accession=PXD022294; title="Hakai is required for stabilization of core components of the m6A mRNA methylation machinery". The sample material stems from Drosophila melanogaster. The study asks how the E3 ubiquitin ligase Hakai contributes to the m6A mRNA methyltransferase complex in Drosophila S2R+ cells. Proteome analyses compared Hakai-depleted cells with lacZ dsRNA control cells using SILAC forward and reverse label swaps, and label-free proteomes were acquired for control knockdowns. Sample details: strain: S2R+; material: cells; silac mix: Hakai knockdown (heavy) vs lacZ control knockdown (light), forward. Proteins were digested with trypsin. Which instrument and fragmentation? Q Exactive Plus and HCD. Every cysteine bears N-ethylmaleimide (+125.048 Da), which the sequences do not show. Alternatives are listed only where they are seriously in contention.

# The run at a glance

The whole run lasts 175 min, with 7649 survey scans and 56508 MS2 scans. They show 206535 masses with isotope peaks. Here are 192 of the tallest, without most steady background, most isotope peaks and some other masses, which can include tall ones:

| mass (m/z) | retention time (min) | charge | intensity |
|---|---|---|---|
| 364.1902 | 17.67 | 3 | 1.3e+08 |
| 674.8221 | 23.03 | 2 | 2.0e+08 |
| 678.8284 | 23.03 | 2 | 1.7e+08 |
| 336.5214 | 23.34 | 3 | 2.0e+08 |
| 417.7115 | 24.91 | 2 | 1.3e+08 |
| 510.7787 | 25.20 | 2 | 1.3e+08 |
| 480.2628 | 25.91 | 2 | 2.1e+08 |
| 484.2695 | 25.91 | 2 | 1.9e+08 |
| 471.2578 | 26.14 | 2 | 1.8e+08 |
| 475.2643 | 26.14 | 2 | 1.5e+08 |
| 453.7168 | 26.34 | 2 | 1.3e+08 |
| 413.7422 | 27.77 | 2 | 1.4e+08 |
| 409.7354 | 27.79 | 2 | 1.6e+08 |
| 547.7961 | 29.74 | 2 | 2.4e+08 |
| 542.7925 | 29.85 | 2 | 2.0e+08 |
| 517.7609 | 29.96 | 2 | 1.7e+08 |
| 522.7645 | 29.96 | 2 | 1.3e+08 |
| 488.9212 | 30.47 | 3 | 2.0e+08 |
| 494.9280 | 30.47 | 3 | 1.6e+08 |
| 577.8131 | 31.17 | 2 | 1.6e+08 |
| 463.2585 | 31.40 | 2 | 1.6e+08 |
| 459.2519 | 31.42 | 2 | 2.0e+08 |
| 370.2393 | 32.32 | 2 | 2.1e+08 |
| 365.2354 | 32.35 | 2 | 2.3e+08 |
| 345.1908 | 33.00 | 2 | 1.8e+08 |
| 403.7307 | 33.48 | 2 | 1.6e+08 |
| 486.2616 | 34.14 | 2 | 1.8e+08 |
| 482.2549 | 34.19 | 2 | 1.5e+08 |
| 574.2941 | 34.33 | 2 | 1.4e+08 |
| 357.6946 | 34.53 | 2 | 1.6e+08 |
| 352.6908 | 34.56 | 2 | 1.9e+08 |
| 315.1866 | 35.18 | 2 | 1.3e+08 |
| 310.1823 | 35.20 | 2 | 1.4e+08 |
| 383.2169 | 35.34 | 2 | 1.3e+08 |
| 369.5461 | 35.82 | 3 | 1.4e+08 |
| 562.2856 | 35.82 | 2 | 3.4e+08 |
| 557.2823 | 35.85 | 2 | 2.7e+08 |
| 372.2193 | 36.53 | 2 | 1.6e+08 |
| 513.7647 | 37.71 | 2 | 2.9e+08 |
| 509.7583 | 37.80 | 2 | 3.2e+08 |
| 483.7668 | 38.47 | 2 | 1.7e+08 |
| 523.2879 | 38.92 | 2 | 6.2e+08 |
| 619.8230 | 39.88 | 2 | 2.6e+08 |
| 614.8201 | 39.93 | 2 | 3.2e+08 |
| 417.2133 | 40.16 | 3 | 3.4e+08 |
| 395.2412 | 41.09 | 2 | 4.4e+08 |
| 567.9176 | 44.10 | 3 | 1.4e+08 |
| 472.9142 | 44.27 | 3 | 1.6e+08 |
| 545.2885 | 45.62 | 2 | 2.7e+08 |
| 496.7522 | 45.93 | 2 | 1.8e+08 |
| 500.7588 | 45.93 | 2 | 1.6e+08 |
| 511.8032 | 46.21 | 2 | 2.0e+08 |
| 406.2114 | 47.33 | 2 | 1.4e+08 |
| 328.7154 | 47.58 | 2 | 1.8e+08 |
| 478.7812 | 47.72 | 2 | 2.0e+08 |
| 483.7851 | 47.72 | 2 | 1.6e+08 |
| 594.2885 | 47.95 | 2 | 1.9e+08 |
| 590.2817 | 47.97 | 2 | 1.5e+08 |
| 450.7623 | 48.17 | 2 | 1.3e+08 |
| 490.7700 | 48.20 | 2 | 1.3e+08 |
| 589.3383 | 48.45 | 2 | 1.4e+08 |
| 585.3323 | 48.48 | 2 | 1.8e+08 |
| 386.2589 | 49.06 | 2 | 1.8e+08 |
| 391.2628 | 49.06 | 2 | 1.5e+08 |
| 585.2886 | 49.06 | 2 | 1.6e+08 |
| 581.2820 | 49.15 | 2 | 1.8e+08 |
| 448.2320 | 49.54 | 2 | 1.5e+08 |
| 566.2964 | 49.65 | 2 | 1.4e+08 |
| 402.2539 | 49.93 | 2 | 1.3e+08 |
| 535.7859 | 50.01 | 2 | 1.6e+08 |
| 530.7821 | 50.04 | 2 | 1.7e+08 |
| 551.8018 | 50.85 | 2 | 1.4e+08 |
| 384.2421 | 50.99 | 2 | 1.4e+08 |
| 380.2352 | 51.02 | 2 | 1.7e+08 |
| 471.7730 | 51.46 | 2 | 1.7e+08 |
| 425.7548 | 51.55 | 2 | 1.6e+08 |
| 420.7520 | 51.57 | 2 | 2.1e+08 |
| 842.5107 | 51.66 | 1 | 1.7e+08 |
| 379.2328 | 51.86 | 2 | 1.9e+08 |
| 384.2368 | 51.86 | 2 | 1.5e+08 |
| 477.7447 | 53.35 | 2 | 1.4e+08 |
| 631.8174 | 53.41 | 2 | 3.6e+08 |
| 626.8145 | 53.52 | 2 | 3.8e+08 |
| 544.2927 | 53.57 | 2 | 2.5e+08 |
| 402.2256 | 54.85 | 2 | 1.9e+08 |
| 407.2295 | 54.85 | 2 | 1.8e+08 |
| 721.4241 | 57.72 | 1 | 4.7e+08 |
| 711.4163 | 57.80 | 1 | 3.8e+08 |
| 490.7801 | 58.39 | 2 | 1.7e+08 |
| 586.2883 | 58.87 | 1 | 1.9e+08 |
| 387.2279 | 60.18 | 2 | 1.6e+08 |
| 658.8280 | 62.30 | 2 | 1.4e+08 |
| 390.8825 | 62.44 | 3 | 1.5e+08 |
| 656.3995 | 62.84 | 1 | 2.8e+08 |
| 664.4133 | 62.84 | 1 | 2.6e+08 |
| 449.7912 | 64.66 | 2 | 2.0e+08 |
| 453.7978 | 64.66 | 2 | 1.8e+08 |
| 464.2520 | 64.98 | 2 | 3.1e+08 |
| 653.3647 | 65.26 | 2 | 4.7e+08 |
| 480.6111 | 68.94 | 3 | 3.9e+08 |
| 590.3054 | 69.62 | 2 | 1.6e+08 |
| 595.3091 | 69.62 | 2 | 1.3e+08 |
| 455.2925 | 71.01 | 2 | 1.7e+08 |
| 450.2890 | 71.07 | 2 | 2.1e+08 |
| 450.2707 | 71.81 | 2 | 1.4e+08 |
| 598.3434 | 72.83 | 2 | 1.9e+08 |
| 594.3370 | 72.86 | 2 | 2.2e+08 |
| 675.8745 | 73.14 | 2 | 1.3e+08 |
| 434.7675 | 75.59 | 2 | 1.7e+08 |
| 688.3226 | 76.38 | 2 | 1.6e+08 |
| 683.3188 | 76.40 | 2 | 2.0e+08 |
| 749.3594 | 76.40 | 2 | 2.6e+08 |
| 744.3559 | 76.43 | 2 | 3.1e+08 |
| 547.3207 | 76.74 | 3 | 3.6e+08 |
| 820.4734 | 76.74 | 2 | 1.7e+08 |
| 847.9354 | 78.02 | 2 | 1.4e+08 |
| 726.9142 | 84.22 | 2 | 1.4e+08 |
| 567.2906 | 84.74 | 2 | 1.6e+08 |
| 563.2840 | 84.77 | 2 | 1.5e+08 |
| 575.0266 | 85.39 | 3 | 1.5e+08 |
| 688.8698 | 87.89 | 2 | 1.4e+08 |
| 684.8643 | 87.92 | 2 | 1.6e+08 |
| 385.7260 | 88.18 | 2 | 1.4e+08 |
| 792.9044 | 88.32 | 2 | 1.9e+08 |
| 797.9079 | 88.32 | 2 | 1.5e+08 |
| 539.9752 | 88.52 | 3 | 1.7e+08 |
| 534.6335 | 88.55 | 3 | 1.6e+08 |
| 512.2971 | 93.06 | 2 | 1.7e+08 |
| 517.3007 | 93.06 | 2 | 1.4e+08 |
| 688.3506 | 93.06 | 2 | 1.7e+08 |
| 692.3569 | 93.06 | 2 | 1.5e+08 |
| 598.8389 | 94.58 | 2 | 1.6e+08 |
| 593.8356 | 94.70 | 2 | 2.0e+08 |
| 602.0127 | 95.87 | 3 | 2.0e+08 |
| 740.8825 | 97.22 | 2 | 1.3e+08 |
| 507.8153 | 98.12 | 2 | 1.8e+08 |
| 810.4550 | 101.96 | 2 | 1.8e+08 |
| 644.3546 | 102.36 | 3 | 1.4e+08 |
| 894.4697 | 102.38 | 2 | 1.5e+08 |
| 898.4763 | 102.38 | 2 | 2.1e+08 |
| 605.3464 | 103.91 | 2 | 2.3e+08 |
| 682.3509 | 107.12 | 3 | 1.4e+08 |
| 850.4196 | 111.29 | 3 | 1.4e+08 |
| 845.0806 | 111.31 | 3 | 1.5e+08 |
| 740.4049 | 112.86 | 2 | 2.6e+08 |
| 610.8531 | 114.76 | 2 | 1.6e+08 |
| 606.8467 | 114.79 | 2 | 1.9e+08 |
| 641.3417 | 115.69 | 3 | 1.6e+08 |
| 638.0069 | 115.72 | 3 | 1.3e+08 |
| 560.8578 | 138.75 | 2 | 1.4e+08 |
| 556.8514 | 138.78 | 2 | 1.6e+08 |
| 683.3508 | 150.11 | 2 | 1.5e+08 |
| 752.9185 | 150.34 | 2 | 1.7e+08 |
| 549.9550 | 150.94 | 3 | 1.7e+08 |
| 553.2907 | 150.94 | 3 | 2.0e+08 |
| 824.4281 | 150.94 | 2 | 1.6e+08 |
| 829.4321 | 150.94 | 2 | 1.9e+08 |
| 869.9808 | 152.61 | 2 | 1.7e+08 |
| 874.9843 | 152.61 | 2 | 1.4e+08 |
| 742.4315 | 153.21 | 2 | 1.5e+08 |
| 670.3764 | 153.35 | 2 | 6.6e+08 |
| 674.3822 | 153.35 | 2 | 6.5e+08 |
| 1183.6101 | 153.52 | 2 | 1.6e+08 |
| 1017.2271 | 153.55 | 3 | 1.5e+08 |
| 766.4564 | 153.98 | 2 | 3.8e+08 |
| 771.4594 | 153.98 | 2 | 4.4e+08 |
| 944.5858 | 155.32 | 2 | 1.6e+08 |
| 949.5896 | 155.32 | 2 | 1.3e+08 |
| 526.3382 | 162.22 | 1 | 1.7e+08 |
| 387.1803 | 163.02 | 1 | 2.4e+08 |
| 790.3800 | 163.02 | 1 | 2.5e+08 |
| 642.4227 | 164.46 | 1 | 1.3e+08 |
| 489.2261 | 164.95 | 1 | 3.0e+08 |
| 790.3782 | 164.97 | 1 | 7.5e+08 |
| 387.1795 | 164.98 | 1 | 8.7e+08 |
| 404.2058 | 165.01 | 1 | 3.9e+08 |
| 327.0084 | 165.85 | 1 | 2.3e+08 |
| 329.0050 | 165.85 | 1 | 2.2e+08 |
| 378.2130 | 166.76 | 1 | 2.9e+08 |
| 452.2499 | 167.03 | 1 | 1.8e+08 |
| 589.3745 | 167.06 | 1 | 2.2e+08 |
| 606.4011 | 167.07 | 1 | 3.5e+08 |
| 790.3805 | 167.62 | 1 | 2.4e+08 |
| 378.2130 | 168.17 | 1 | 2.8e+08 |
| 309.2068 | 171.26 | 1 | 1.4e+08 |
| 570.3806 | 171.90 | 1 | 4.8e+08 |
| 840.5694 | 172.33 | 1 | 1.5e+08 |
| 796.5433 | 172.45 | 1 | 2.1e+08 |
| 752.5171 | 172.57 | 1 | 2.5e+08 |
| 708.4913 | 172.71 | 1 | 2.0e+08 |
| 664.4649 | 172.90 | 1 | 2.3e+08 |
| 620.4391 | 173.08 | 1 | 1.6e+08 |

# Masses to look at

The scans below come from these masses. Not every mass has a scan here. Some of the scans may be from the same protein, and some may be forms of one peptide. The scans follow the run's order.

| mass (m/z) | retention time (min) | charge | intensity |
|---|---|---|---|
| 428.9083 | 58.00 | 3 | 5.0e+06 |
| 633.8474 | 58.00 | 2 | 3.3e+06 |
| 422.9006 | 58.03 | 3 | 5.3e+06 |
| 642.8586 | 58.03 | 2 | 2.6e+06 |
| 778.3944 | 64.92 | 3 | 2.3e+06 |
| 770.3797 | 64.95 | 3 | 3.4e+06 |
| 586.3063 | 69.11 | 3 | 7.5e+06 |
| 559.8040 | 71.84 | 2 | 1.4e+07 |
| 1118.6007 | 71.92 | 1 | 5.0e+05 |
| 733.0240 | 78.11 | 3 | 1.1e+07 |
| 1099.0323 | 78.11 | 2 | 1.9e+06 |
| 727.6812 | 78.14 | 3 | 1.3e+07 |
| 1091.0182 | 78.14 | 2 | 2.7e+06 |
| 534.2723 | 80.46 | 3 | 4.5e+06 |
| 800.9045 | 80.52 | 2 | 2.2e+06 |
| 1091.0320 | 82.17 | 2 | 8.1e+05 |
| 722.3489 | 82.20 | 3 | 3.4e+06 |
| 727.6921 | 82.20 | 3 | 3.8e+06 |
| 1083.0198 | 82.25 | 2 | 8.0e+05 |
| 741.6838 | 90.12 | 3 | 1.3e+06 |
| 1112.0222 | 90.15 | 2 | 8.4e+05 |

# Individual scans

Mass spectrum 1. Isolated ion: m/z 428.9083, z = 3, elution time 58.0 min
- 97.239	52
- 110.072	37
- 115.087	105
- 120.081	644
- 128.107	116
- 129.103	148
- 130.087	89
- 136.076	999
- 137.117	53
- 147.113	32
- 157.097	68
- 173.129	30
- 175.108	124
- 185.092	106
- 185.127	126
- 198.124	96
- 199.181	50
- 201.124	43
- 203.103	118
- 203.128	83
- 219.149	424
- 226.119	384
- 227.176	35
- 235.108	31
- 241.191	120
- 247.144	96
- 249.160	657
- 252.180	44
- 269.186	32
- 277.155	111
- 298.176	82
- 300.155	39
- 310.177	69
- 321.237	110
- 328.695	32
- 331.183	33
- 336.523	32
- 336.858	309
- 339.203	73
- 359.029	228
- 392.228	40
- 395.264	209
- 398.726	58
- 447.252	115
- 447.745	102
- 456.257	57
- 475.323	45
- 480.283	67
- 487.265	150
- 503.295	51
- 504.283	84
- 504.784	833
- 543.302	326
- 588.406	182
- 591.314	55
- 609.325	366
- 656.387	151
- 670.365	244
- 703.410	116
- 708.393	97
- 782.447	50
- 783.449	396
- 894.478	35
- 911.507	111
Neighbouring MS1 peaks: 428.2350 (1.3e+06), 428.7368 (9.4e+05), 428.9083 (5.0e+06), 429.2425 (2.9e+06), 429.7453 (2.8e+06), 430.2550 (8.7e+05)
Putative peptide: YLPQLGYEK(+8)R(+10), probability 0.99
Fragment ions:
  136.076 immonium Y
  504.784 y8++
  249.160 a2+
  783.449 y6+
  336.858 y8+++
  670.365 y5+
  185.127 y1+
  447.252 y7-H2O++
  277.155 b2+
  911.507 y7+
  321.237 y2+
  447.745 y7-NH3++
  339.203 internal-LPQ
  456.257 y7++
  392.228 y6++
  894.478 y7-NH3+

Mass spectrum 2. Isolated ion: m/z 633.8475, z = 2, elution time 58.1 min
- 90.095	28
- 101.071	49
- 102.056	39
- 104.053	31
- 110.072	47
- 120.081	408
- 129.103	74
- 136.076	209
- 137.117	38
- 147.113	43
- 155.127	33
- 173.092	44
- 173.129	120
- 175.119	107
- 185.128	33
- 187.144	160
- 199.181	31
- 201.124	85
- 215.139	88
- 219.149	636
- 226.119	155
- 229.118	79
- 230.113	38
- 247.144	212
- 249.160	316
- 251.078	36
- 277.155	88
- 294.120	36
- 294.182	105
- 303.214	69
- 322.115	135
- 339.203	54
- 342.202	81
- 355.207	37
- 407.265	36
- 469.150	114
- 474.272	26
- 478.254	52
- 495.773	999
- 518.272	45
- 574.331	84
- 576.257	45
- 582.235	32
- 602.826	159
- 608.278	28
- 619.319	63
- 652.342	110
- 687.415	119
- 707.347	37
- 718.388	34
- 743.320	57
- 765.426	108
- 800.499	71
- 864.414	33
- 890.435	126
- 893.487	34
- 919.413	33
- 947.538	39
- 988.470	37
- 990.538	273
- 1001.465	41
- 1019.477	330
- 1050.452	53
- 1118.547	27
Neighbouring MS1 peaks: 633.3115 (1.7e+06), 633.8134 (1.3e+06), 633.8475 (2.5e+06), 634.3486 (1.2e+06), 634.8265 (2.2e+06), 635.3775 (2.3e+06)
Compared with scan 1, this peptide measures about 18.02 Da lighter. The peaks in common include that scan's b2+. Moved by the same mass, divided by the ion's charge: that scan's y2+ to 303.214, y5+ to 652.342, y6+ to 765.426, y7+ to 893.487, y8++ to 495.773.
Putative peptide: YLPQLGYEKR, probability 0.99
Fragment ions:
  495.773 y8++
  249.160 a2+
  990.538 y8+
  136.076 immonium Y
  652.342 y5+
  765.426 y6+
  175.119 y1+
  277.155 b2+
  303.214 y2+
  339.203 internal-LPQ
  101.071 immonium Q
  102.056 immonium E
  893.487 y7+

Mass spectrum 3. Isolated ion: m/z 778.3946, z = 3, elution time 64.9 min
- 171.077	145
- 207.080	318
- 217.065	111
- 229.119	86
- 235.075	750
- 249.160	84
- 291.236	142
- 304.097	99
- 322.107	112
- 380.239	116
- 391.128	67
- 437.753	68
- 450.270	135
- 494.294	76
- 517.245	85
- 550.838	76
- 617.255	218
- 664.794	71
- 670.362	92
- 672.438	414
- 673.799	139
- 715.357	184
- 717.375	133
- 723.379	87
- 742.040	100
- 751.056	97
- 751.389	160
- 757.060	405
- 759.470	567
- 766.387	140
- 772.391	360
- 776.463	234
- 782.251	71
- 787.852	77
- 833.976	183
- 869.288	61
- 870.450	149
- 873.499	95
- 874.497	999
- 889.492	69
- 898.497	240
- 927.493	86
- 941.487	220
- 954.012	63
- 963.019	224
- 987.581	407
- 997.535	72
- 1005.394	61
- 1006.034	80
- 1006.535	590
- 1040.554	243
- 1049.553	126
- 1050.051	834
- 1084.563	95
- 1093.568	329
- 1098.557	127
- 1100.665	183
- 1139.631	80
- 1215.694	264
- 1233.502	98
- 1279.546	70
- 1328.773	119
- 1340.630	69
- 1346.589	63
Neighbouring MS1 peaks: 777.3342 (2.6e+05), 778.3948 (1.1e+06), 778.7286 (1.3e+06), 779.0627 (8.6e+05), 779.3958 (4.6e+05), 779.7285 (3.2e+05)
Putative peptide: M(ox)SSSEEDSK(+8)IDLLDSPANVK(+8)K(+8), probability 0.99
Fragment ions:
  874.497 y8+
  1050.051 y19++
  235.075 b2+
  1006.535 y18++
  759.470 y7+
  672.438 y6+
  987.581 y9+
  757.060 prec-CH4SO+++
  772.391 prec-H2O+++
  1093.568 y20++
  207.080 a2+
  1215.694 y11+
  898.497 y16++
  776.463 y14++
  963.019 y17++
  617.255 b11++
  833.976 y15++
  1100.665 y10+
  171.077 b2-CH4SO+
  291.236 y2+
  673.799 b12++
  1328.773 y12+
  380.239 y7++
  322.107 b3+
  217.065 b2-H2O+
  304.097 b3-H2O+
  1233.502 b11+
  1084.563 y20-H2O++
  229.119 internal-ID
  787.852 b14++
  494.294 y9++
  550.838 y10++
  997.535 y18-H2O++
  664.794 b12-H2O++
  782.251 b7+
  889.492 y16-H2O++
  437.753 y8++
  391.128 b4-H2O+
  954.012 y17-H2O++
  1346.589 b12+
  869.288 b8+
  1005.394 b9+

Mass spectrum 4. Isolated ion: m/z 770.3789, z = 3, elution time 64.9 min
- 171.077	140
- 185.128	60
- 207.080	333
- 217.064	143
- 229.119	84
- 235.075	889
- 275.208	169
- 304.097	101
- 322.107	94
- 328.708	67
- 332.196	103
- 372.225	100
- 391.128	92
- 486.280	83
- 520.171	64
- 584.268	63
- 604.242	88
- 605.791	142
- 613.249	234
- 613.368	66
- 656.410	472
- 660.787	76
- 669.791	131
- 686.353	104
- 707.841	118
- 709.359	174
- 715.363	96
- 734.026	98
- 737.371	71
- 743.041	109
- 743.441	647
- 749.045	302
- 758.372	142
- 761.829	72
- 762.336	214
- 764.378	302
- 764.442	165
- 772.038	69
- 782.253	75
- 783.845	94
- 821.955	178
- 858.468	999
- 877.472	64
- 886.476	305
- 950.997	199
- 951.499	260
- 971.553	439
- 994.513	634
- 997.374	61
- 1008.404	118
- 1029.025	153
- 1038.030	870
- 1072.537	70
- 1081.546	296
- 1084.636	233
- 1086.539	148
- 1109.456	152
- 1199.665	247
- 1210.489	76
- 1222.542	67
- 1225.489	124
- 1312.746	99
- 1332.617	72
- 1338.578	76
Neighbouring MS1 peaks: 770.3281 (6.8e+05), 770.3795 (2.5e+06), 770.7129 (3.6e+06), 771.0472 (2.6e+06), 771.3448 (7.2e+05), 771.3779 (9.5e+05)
Against scan 3, this peptide measures about 24.05 Da lighter. Recurring here: that scan's b2+, b3+ and b7+. Moved by the same mass, divided by the ion's charge: that scan's y14++ to 764.442, y15++ to 821.955, y16++ to 886.476, y17++ to 950.997, y18++ to 994.513.
Putative peptide: M(ox)SSSEEDSKIDLLDSPANVKK, probability 0.99
Fragment ions:
  858.468 y8+
  235.075 b2+
  1038.030 y19++
  743.441 y7+
  994.513 y18++
  656.410 y6+
  971.553 y9+
  207.080 a2+
  886.476 y16++
  749.045 prec-CH4SO+++
  764.378 prec-H2O+++
  1081.546 y20++
  951.499 y17++ iso1
  1199.665 y11+
  613.249 b11++
  1084.636 y10+
  950.997 y17++
  821.955 y15++
  275.208 y2+
  764.442 y14++
  1029.025 y19-H2O++
  217.064 b2-H2O+
  171.077 b2-CH4SO+
  669.791 b12++
  1225.489 b11+
  304.097 b3-H2O+
  372.225 y7++
  1312.746 y12+
  322.107 b3+
  783.845 b14++
  391.128 b4-H2O+
  604.242 b11-H2O++
  229.119 internal-ID
  486.280 y9++
  660.787 b12-H2O++
  1338.578 b12+
  782.253 b7+
  1072.537 y20-H2O++
  328.708 y6++
  520.171 b5-H2O+
  877.472 y16-H2O++
  997.374 b9+

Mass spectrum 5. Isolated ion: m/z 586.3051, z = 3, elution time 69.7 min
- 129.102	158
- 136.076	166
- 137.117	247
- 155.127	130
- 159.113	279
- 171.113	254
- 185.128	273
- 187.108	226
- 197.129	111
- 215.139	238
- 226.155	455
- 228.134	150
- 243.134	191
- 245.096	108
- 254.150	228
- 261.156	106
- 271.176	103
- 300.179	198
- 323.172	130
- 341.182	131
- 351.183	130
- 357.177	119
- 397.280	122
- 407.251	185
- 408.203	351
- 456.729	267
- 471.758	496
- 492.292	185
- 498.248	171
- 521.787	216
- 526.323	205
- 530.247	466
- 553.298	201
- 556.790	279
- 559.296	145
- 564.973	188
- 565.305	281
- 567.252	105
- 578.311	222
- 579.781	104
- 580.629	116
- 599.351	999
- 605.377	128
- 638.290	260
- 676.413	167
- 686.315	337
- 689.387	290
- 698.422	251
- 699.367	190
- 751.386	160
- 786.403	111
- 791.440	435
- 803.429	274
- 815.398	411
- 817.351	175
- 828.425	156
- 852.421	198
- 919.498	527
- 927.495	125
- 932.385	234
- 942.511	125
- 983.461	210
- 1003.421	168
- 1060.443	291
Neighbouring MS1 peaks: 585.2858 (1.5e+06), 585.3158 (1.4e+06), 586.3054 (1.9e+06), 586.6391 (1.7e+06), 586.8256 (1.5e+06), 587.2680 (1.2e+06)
Putative peptide: RIHFM(ox)NPM(ox)VPGLAGGK, probability 0.90
Fragment ions:
  599.351 y7+
  471.758 y10++
  530.247 b8++
  815.398 b6+
  408.203 b6++
  565.305 prec-CH4SO+++ iso1
  456.729 b7++
  698.422 y8+
  254.150 internal-VPG
  187.108 y2-NH3+
  300.179 y7++
  564.973 prec-CH4SO+++
  407.251 b3+
  129.102 y1-H2O+
  828.425 y9-NH3+
  351.183 b5++
  942.511 y10+
  580.629 prec-NH3+++
  261.156 y3+
  579.781 b9++

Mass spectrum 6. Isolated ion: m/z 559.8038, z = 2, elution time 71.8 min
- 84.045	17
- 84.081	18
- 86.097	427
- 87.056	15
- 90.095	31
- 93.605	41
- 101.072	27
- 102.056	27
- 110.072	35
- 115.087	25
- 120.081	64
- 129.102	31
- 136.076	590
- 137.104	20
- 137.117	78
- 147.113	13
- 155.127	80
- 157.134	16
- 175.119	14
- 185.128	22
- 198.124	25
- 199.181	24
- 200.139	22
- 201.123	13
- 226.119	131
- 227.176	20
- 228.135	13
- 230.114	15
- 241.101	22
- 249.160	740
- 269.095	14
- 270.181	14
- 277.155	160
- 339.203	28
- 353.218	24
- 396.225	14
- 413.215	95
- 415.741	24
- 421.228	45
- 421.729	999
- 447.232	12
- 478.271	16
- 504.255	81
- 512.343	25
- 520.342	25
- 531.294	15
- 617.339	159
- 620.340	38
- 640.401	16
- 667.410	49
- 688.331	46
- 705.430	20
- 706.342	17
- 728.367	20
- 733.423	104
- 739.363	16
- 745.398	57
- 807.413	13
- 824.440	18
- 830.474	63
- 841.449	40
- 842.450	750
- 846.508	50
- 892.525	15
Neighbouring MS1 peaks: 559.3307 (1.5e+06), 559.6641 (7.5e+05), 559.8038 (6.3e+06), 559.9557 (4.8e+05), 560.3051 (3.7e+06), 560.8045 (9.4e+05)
Compared with scan 2, this peptide measures about 148.09 Da lighter. Recurring here: that scan's b2+. Shifted by that mass: that scan's y2+ to 155.127 (y1+ here), y5+ to 504.255 (y4+ here), y6+ to 617.339 (y5+ here), y7+ to 745.398 (y6+ here), y8+ to 842.450 (y7+ here).
Putative peptide: YLPQLGYEK(+8), probability 0.99
Fragment ions:
  421.729 y7++
  842.450 y7+
  249.160 a2+
  136.076 immonium Y
  86.097 immonium L/I
  277.155 b2+
  617.339 y5+
  226.119 internal-PQ
  413.215 y7-NH3++
  504.255 y4+
  155.127 y1+
  137.117 y1-H2O+
  745.398 y6+
  688.331 internal-PQLGYE
  339.203 internal-LPQ
  101.072 immonium Q
  102.056 immonium E
  198.124 internal-PQ-CO
  728.367 y6-NH3+
  824.440 y7-H2O+
  84.045 immonium E-H2O
  478.271 y8++
  396.225 internal-PQLG
  447.232 y3+

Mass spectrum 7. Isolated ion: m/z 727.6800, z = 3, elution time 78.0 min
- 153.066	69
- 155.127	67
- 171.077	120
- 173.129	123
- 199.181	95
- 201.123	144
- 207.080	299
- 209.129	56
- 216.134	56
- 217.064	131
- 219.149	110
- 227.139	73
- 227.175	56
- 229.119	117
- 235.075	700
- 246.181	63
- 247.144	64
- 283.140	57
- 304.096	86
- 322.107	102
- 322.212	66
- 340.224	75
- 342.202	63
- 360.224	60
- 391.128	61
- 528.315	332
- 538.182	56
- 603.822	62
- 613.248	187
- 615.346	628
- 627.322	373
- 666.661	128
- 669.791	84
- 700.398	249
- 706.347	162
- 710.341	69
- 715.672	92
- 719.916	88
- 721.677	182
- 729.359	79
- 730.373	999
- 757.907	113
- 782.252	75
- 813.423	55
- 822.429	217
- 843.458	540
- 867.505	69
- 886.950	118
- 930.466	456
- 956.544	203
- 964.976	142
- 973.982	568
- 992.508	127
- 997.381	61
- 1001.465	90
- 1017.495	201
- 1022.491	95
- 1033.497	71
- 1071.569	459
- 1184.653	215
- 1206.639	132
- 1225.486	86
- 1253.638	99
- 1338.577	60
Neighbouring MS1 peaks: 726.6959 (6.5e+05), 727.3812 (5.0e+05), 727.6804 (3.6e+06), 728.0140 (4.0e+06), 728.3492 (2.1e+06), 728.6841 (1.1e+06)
Compared with scan 4, the neutral mass is about 128.10 Da lighter. The peaks in common include scan 4's b2+, b3+, b7+, b9+, b11+, b11++, b12+ and b12++. Shifted by that mass: that scan's y6+ to 528.315 (y5+ here), y7+ to 615.346 (y6+ here), y8+ to 730.373 (y7+ here), y9+ to 843.458 (y8+ here), y10+ to 956.544 (y9+ here).
Putative peptide: M(ox)SSSEEDSKIDLLDSPANVK, probability 0.99
Fragment ions:
  730.373 y7+
  235.075 b2+
  615.346 y6+
  973.982 y18++
  843.458 y8+
  1071.569 y10+
  930.466 y17++
  528.315 y5+
  207.080 a2+
  700.398 y13++
  822.429 y15++
  1184.653 y11+
  956.544 y9+
  1017.495 y19++
  613.248 b11++
  721.677 prec-H2O+++
  706.347 prec-CH4SO+++
  201.123 internal-ID-CO
  964.976 y18-H2O++
  217.064 b2-H2O+
  171.077 b2-CH4SO+
  886.950 y16++
  229.119 internal-ID
  757.907 y14++
  322.107 b3+
  199.181 internal-LL-CO
  1225.486 b11+
  304.096 b3-H2O+
  669.791 b12++
  782.252 b7+
  342.202 internal-IDL
  246.181 y2+
  997.381 b9+
  391.128 b4-H2O+
  360.224 y3+
  1338.577 b12+
  283.140 internal-PAN
  216.134 y4++
  227.175 internal-LL
  538.182 b5+
  813.423 y15-H2O++

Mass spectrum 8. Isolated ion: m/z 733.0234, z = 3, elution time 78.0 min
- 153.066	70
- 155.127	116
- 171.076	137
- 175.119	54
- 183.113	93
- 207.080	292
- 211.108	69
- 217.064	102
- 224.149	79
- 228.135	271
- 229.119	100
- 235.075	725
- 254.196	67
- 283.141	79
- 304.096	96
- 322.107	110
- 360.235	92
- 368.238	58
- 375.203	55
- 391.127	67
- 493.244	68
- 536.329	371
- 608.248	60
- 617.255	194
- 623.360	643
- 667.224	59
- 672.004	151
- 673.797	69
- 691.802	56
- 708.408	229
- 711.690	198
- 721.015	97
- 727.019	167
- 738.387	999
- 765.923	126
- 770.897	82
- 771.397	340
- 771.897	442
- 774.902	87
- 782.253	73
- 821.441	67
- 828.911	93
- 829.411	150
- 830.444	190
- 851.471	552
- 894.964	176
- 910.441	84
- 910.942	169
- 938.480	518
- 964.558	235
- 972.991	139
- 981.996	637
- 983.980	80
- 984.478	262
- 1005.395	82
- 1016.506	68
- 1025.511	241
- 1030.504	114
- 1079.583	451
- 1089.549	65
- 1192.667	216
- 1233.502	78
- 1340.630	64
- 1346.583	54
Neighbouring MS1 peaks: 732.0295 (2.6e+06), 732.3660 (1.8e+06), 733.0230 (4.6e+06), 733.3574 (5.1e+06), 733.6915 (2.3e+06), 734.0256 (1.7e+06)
Against scan 7, the neutral mass is about 16.03 Da heavier. Shared peaks include that scan's b2+, b3+ and b7+. Moved by the same mass, divided by the ion's charge: scan 7's y13++ to 708.408, y14++ to 765.923, y15++ to 830.444, y16++ to 894.964, y17++ to 938.480.
Putative peptide: M(ox)SSSEEDSK(+8)IDLLDSPANVK(+8), probability 0.99
Fragment ions:
  738.387 y7+
  235.075 b2+
  623.360 y6+
  981.996 y18++
  851.471 y8+
  938.480 y17++
  1079.583 y10+
  536.329 y5+
  207.080 a2+
  1025.511 y19++
  964.558 y9+
  708.408 y13++
  1192.667 y11+
  711.690 prec-CH4SO+++
  617.255 b11++
  830.444 y15++
  894.964 y16++
  727.019 prec-H2O+++
  972.991 y18-H2O++
  171.076 b2-CH4SO+
  765.923 y14++
  155.127 y1+
  322.107 b3+
  217.064 b2-H2O+
  229.119 internal-ID
  304.096 b3-H2O+
  1005.395 b9+
  283.141 internal-PAN
  224.149 internal-SK(+8)
  1233.502 b11+
  782.253 b7+
  673.797 b12++
  1016.506 y19-H2O++
  391.127 b4-H2O+
  821.441 y15-H2O++
  254.196 y2+
  608.248 b11-H2O++
  667.224 b6+
  368.238 y3+
  1346.583 b12+

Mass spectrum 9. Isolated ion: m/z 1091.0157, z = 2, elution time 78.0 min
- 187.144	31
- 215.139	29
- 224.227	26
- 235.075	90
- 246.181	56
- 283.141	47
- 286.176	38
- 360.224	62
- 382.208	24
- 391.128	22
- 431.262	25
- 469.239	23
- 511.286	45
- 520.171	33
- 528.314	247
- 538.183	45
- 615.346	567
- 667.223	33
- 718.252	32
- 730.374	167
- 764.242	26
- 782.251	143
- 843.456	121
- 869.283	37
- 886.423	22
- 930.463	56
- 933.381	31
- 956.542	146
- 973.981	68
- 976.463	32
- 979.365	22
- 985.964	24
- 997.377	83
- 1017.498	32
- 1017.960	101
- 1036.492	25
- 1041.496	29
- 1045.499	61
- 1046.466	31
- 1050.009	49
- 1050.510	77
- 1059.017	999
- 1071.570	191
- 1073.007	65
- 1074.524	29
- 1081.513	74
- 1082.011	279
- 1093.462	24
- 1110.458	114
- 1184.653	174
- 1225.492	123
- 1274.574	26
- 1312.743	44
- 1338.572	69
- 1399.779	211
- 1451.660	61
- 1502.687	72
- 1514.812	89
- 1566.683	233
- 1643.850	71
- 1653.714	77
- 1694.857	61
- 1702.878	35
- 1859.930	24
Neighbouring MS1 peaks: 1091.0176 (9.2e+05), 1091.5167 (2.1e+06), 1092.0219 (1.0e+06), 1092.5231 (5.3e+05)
The same neutral mass as scan 7, in a different charge state and at about the same time. The peaks in common include that scan's y7+, y8+, y9+, y10+, y11+, y17++, y18++ and y19++.
Putative peptide: M(ox)SSSEEDSKIDLLDSPANVK, probability 0.99
Fragment ions:
  1059.017 prec-CH4SO++
  615.346 y6+
  1082.011 prec-H2O++
  528.314 y5+
  1566.683 b14+
  1399.779 y13+
  1071.570 y10+
  1184.653 y11+
  730.374 y7+
  956.542 y9+
  782.251 b7+
  1225.492 b11+
  843.456 y8+
  1110.458 b10+
  1017.960 b19++
  235.075 b2+
  1514.812 y14+
  997.377 b9+
  1653.714 b15+
  1502.687 b14-CH4SO+
  1643.850 y15+
  1338.572 b12+
  973.981 y18++
  360.224 y3+
  1451.660 b13+
  930.463 y17++
  246.181 y2+
  283.141 internal-PAN
  511.286 y5-NH3+
  538.183 b5+
  1312.743 y12+
  869.283 b8+
  520.171 b5-H2O+
  667.223 b6+
  1017.498 y19++
  718.252 b7-CH4SO+
  1046.466 b10-CH4SO+
  933.381 b9-CH4SO+
  1274.574 b12-CH4SO+
  764.242 b7-H2O+
  431.262 y4+
  1859.930 y17+
  382.208 internal-PANV
  391.128 b4-H2O+
  979.365 b9-H2O+

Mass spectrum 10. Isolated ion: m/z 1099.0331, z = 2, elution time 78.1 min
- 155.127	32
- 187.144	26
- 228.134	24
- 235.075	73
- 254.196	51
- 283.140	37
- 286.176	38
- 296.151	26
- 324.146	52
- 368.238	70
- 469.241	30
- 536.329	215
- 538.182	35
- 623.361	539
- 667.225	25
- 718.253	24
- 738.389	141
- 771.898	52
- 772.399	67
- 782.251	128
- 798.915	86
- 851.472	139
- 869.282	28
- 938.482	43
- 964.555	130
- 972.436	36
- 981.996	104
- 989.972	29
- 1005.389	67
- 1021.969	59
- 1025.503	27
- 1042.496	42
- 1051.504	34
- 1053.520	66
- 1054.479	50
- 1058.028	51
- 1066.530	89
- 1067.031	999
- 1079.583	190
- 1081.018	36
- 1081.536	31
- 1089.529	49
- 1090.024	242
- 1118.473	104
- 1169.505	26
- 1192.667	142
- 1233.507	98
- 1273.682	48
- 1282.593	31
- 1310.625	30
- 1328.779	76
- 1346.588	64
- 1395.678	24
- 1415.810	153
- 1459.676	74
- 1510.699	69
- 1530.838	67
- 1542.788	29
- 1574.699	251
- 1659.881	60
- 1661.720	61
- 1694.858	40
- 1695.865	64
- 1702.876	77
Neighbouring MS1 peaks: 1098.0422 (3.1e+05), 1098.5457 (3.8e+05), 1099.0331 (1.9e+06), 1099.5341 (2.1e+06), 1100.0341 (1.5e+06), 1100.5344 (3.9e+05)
The same neutral mass as scan 8, in a different charge state and at about the same time. The peaks in common include scan 8's y7+, y8+, y9+, y10+, y11+, y17++, y18++ and y19++.
Putative peptide: M(ox)SSSEEDSK(+8)IDLLDSPANVK(+8), probability 0.99
Fragment ions:
  1067.031 prec-CH4SO++
  623.361 y6+
  1574.699 b14+
  1090.024 prec-H2O++
  536.329 y5+
  1079.583 y10+
  1415.810 y13+
  1192.667 y11+
  738.389 y7+
  851.472 y8+
  964.555 y9+
  782.251 b7+
  981.996 y18++
  1118.473 b10+
  1233.507 b11+
  1328.779 y12+
  1459.676 b13+
  235.075 b2+
  368.238 y3+
  1510.699 b14-CH4SO+
  1005.389 b9+
  1530.838 y14+
  1346.588 b12+
  1661.720 b15+
  1659.881 y15+
  1021.969 b19++
  254.196 y2+
  1054.479 b10-CH4SO+
  938.482 y17++
  283.140 internal-PAN
  972.436 b18++
  538.182 b5+
  155.127 y1+
  1282.593 b12-CH4SO+
  869.282 b8+
  1025.503 y19++
  1169.505 b11-CH4SO+
  667.225 b6+
  1395.678 b13-CH4SO+
  718.253 b7-CH4SO+

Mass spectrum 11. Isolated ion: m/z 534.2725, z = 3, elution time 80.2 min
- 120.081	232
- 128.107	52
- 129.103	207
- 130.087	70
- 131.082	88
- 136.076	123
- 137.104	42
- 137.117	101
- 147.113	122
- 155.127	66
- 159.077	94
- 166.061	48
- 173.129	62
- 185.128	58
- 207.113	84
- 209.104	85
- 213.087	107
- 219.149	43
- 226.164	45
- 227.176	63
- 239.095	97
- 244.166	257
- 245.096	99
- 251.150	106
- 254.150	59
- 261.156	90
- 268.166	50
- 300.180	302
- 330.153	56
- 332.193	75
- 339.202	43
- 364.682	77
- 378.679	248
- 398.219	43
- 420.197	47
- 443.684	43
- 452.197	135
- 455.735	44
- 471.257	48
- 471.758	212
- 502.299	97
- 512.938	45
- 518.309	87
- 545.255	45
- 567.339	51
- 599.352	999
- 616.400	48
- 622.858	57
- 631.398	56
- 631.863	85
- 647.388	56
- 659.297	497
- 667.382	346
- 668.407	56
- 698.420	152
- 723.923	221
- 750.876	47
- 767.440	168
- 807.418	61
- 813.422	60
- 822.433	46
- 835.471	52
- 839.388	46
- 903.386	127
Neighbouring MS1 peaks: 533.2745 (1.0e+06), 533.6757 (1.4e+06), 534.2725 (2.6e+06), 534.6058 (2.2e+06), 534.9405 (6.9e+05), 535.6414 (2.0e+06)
Against scan 5, the neutral mass is about 156.10 Da lighter. Recurring here: that scan's y3+, y7+, y7++, y8+ and y10++. Shifted by that mass, divided by the ion's charge: that scan's b3+ to 251.150 (b2+ here), b6+ to 659.297 (b5+ here), b6++ to 330.153 (b5++ here), b7++ to 378.679 (b6++ here), b8++ to 452.197 (b7++ here).
Putative peptide: IHFM(ox)NPM(ox)VPGLAGGK, probability 0.99
Fragment ions:
  599.352 y7+
  659.297 b5+
  300.180 y7++
  378.679 b6++
  120.081 immonium F
  471.758 y10++
  129.103 y1-H2O+
  698.420 y8+
  452.197 b7++
  903.386 b7+
  147.113 y1+
  251.150 b2+
  245.096 internal-PM(ox)
  502.299 y6+
  261.156 y3+
  131.082 y3++
  332.193 y4+
  130.087 y1-NH3+
  254.150 internal-VPG
  185.128 internal-LA
  330.153 b5++
  268.166 internal-PGL
  839.388 b7-CH4SO+
  512.938 prec-CH4SO+++
  545.255 b4+
  443.684 b7-NH3++
  339.202 internal-PGLA
  398.219 b3+

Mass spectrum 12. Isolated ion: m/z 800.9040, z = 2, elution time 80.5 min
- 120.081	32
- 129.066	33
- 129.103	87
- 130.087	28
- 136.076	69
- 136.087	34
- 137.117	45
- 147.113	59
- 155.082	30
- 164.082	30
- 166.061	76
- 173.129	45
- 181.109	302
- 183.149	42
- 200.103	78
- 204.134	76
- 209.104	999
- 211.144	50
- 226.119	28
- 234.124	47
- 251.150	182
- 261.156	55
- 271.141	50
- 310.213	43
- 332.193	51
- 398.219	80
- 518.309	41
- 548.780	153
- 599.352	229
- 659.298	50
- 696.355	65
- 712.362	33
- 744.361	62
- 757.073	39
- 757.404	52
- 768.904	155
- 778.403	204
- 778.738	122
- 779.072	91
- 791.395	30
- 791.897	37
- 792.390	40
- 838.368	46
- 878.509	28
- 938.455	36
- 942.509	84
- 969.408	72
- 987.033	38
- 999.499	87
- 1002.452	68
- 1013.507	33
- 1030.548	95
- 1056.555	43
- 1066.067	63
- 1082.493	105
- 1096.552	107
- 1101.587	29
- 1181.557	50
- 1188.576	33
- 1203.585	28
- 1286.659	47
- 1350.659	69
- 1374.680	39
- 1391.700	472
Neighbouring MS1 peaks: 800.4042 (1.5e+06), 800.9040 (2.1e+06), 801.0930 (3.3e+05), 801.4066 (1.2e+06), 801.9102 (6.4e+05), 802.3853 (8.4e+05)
The same neutral mass as scan 11, at another charge and at about the same time. Recurring here: scan 11's b2+, b3+, b5+, y1+, y3+, y4+ and y7+.
Putative peptide: IHFM(ox)NPM(ox)VPGLAGGK, probability 0.99
Fragment ions:
  599.352 y7+
  251.150 b2+
  768.904 prec-CH4SO++
  129.103 y1-H2O+
  942.509 y10+
  398.219 b3+
  204.134 y2+
  1350.659 y13+
  1002.452 b8+
  744.361 y14++
  147.113 y1+
  261.156 y3+
  332.193 y4+
  659.298 b5+
  1286.659 y13-CH4SO+
  1056.555 y11+
  792.390 prec-NH3++
  791.897 prec-H2O++
  938.455 b8-CH4SO+
  712.362 y14-CH4SO++
  120.081 immonium F
  878.509 y10-CH4SO+
  130.087 y1-NH3+
  1203.585 y12+

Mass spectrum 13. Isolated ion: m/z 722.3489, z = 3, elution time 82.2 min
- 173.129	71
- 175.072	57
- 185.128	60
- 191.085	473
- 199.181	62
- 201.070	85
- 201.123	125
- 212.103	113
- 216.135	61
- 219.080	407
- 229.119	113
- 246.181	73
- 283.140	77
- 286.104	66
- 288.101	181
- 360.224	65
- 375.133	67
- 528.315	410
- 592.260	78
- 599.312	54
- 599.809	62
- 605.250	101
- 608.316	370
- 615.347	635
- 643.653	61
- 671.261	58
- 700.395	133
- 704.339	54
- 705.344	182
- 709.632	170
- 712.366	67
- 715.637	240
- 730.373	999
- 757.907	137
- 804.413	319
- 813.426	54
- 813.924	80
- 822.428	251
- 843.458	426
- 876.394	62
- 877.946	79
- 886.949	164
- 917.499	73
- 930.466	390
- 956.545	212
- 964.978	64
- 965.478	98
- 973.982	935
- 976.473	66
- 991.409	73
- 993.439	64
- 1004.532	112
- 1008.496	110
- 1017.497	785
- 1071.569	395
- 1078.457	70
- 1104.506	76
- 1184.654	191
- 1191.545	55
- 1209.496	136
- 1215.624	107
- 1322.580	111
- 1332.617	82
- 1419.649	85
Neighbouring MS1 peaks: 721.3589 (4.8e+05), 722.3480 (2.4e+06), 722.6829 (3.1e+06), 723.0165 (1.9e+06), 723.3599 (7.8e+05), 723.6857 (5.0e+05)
Compared with scan 9, the neutral mass is about 15.99 Da lighter. Recurring here: that scan's y7+, y8+, y9+, y10+, y11+, y17++, y18++ and y19++. Moved by the same mass: scan 9's b2+ to 219.080, b11+ to 1209.496, b12+ to 1322.580.
Putative peptide: MSSSEEDSKIDLLDSPANVK, probability 0.99
Fragment ions:
  730.373 y7+
  973.982 y18++
  1017.497 y19++
  615.347 y6+
  191.085 a2+
  843.458 y8+
  528.315 y5+
  219.080 b2+
  1071.569 y10+
  930.466 y17++
  822.428 y15++
  956.545 y9+
  1184.654 y11+
  288.101 b3-H2O+
  886.949 y16++
  757.907 y14++
  1209.496 b11+
  700.395 y13++
  201.123 internal-ID-CO
  229.119 internal-ID
  1322.580 b12+
  1008.496 y19-H2O++
  605.250 b11++
  965.478 y18-H2O++ iso1
  201.070 b2-H2O+
  813.924 y15-H2O++ iso1
  877.946 y16-H2O++
  283.140 internal-PAN
  246.181 y2+
  375.133 b4-H2O+
  712.366 y7-H2O+
  360.224 y3+
  964.978 y18-H2O++
  216.135 y4++
  175.072 internal-SS
  813.426 y15-H2O++

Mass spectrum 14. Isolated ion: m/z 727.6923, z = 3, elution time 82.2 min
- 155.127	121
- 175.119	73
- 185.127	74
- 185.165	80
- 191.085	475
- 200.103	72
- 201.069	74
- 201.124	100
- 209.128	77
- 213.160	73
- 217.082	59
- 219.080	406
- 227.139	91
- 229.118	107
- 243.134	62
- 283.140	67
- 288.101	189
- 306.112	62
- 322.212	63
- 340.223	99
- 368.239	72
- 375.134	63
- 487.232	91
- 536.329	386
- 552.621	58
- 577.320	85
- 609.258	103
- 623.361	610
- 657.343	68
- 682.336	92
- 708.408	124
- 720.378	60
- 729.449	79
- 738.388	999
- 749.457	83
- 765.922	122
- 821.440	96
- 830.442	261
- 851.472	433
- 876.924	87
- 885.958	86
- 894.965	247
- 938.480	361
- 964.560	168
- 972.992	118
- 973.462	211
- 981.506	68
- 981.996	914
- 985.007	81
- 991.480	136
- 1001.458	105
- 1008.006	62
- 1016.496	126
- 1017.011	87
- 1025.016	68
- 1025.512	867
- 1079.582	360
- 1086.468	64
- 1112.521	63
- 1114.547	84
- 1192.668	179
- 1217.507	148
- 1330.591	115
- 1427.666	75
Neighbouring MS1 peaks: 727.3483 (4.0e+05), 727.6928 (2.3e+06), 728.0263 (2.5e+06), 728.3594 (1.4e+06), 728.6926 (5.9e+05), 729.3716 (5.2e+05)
Relative to scan 8, this peptide measures about 15.99 Da lighter. Recurring here: scan 8's y11+, y13++, y14++, y15++, y16++, y17++, y18++ and y19++. Shifted by that mass, divided by the ion's charge: scan 8's b2+ to 219.080, b3+ to 306.112, b11+ to 1217.507, b11++ to 609.258, b12+ to 1330.591.
Putative peptide: MSSSEEDSK(+8)IDLLDSPANVK(+8), probability 0.99
Fragment ions:
  738.388 y7+
  981.996 y18++
  1025.512 y19++
  623.361 y6+
  191.085 a2+
  851.472 y8+
  219.080 b2+
  536.329 y5+
  938.480 y17++
  1079.582 y10+
  830.442 y15++
  894.965 y16++
  288.101 b3-H2O+
  1192.668 y11+
  964.560 y9+
  1217.507 b11+
  708.408 y13++
  765.922 y14++
  155.127 y1+
  972.992 y18-H2O++
  1330.591 b12+
  229.118 internal-ID
  609.258 b11++
  201.124 internal-ID-CO
  821.440 y15-H2O++
  885.958 y16-H2O++
  201.069 b2-H2O+
  368.239 y3+
  283.140 internal-PAN
  375.134 b4-H2O+
  306.112 b3+
  720.378 y7-H2O+
  217.082 internal-SE

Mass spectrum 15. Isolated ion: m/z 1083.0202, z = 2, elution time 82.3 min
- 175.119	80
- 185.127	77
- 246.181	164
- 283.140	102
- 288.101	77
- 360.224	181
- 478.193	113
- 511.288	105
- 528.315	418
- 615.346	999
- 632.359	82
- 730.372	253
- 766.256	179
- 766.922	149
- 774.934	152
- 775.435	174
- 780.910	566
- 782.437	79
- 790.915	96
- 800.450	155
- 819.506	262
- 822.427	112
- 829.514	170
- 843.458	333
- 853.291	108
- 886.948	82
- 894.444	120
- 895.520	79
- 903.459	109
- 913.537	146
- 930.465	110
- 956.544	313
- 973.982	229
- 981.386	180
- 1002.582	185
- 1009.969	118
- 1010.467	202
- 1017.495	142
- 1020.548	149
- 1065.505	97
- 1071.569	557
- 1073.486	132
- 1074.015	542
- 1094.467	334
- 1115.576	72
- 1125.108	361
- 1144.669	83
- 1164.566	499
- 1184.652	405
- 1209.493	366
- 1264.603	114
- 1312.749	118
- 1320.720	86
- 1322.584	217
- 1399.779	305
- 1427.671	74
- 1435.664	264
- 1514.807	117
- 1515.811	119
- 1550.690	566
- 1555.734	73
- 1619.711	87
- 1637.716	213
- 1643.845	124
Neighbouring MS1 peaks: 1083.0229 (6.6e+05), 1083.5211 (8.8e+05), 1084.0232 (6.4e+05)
Same neutral mass as scan 13, at another charge and at about the same time. Shared peaks include that scan's y9+, y10+, y11+, y15++, y16++, y17++, y18++ and y19++.
Putative peptide: MSSSEEDSKIDLLDSPANVK, probability 0.99
Fragment ions:
  615.346 y6+
  1550.690 b14+
  1071.569 y10+
  1074.015 prec-H2O++
  528.315 y5+
  1184.652 y11+
  1209.493 b11+
  1094.467 b10+
  843.458 y8+
  956.544 y9+
  1399.779 y13+
  1435.664 b13+
  730.372 y7+
  973.982 y18++
  1322.584 b12+
  1637.716 b15+
  1010.467 b19++ iso1
  360.224 y3+
  981.386 b9+
  766.256 b7+
  246.181 y2+
  1017.495 y19++
  1643.845 y15+
  1515.811 y14+ iso1
  1312.749 y12+
  1009.969 b19++
  1514.807 y14+
  822.427 y15++
  930.465 y17++
  853.291 b8+
  511.288 y5-NH3+
  283.140 internal-PAN
  1619.711 b15-H2O+
  886.948 y16++
  288.101 b3-H2O+

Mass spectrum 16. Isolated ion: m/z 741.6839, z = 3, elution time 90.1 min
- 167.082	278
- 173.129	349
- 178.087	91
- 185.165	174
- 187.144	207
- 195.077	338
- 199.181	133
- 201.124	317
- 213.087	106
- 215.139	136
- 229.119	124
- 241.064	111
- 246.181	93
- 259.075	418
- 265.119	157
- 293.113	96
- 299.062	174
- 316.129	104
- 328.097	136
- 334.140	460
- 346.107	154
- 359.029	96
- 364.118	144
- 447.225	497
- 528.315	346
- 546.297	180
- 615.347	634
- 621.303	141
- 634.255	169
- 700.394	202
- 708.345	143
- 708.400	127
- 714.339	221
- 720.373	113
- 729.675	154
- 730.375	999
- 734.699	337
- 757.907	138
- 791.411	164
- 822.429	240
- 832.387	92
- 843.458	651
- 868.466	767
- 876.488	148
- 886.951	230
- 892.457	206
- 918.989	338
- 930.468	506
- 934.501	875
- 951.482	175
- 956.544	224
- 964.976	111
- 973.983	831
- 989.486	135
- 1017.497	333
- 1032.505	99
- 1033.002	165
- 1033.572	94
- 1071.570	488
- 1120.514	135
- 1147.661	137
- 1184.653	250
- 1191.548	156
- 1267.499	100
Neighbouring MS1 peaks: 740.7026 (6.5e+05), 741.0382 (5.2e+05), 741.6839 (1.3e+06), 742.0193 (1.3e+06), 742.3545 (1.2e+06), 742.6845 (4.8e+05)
Against scan 7, this peptide measures about 42.01 Da heavier. The peaks in common include that scan's y11+, y13++, y14++, y15++, y16++, y17++, y18++ and y19++. Moved by the same mass, divided by the ion's charge: that scan's b3+ to 364.118, b11+ to 1267.499, b11++ to 634.255.
Putative peptide: (ac)-M(ox)SSSEEDSKIDLLDSPANVK, probability 0.90
Fragment ions:
  730.375 y7+
  973.983 y18++
  843.458 y8+
  615.347 y6+
  930.468 y17++
  1071.570 y10+
  259.075 b2-H2O+
  528.315 y5+
  1017.497 y19++
  201.124 internal-ID-CO
  1184.653 y11+
  822.429 y15++
  886.951 y16++
  956.544 y9+
  700.394 y13++
  634.255 b11++
  346.107 b3-H2O+
  364.118 b3+
  757.907 y14++
  229.119 internal-ID
  964.976 y18-H2O++
  213.087 b2-CH4SO+
  1267.499 b11+
  246.181 y2+

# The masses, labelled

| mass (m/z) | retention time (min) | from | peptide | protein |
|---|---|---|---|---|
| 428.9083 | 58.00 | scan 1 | YLPQLGYEK(+8)R(+10) | TyrRS |
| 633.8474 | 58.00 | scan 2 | YLPQLGYEKR | TyrRS |
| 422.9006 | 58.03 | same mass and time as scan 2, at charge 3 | YLPQLGYEKR | TyrRS |
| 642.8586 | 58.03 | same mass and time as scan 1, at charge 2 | YLPQLGYEK(+8)R(+10) | TyrRS |
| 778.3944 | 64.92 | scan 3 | M(ox)SSSEEDSK(+8)IDLLDSPANVK(+8)K(+8) | TyrRS |
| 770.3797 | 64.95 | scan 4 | M(ox)SSSEEDSKIDLLDSPANVKK | TyrRS |
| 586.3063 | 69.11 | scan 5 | RIHFM(ox)NPM(ox)VPGLAGGK | TyrRS |
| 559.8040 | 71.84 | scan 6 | YLPQLGYEK(+8) | TyrRS |
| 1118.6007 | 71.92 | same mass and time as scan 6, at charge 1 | YLPQLGYEK(+8) | TyrRS |
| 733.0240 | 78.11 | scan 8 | M(ox)SSSEEDSK(+8)IDLLDSPANVK(+8) | TyrRS |
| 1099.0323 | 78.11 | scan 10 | M(ox)SSSEEDSK(+8)IDLLDSPANVK(+8) | TyrRS |
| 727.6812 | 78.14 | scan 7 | M(ox)SSSEEDSKIDLLDSPANVK | TyrRS |
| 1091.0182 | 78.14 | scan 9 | M(ox)SSSEEDSKIDLLDSPANVK | TyrRS |
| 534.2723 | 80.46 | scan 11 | IHFM(ox)NPM(ox)VPGLAGGK | TyrRS |
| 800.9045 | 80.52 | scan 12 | IHFM(ox)NPM(ox)VPGLAGGK | TyrRS |
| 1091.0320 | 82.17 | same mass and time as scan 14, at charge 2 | MSSSEEDSK(+8)IDLLDSPANVK(+8) | TyrRS |
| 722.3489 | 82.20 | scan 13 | MSSSEEDSKIDLLDSPANVK | TyrRS |
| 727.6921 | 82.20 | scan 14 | MSSSEEDSK(+8)IDLLDSPANVK(+8) | TyrRS |
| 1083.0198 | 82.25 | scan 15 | MSSSEEDSKIDLLDSPANVK | TyrRS |
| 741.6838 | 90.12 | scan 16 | (ac)-M(ox)SSSEEDSKIDLLDSPANVK | TyrRS |
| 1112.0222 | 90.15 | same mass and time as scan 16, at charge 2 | (ac)-M(ox)SSSEEDSKIDLLDSPANVK | TyrRS |

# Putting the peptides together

- Scans 1, 2, 3, 4, 5, 6, 7, 8, 9, 10, 11, 12, 13, 14, 15 and 16: 6 peptides of Tyrosine--tRNA ligase (TyrRS, Q9VV60). These scans cover residues 197-242 of its 525 residues.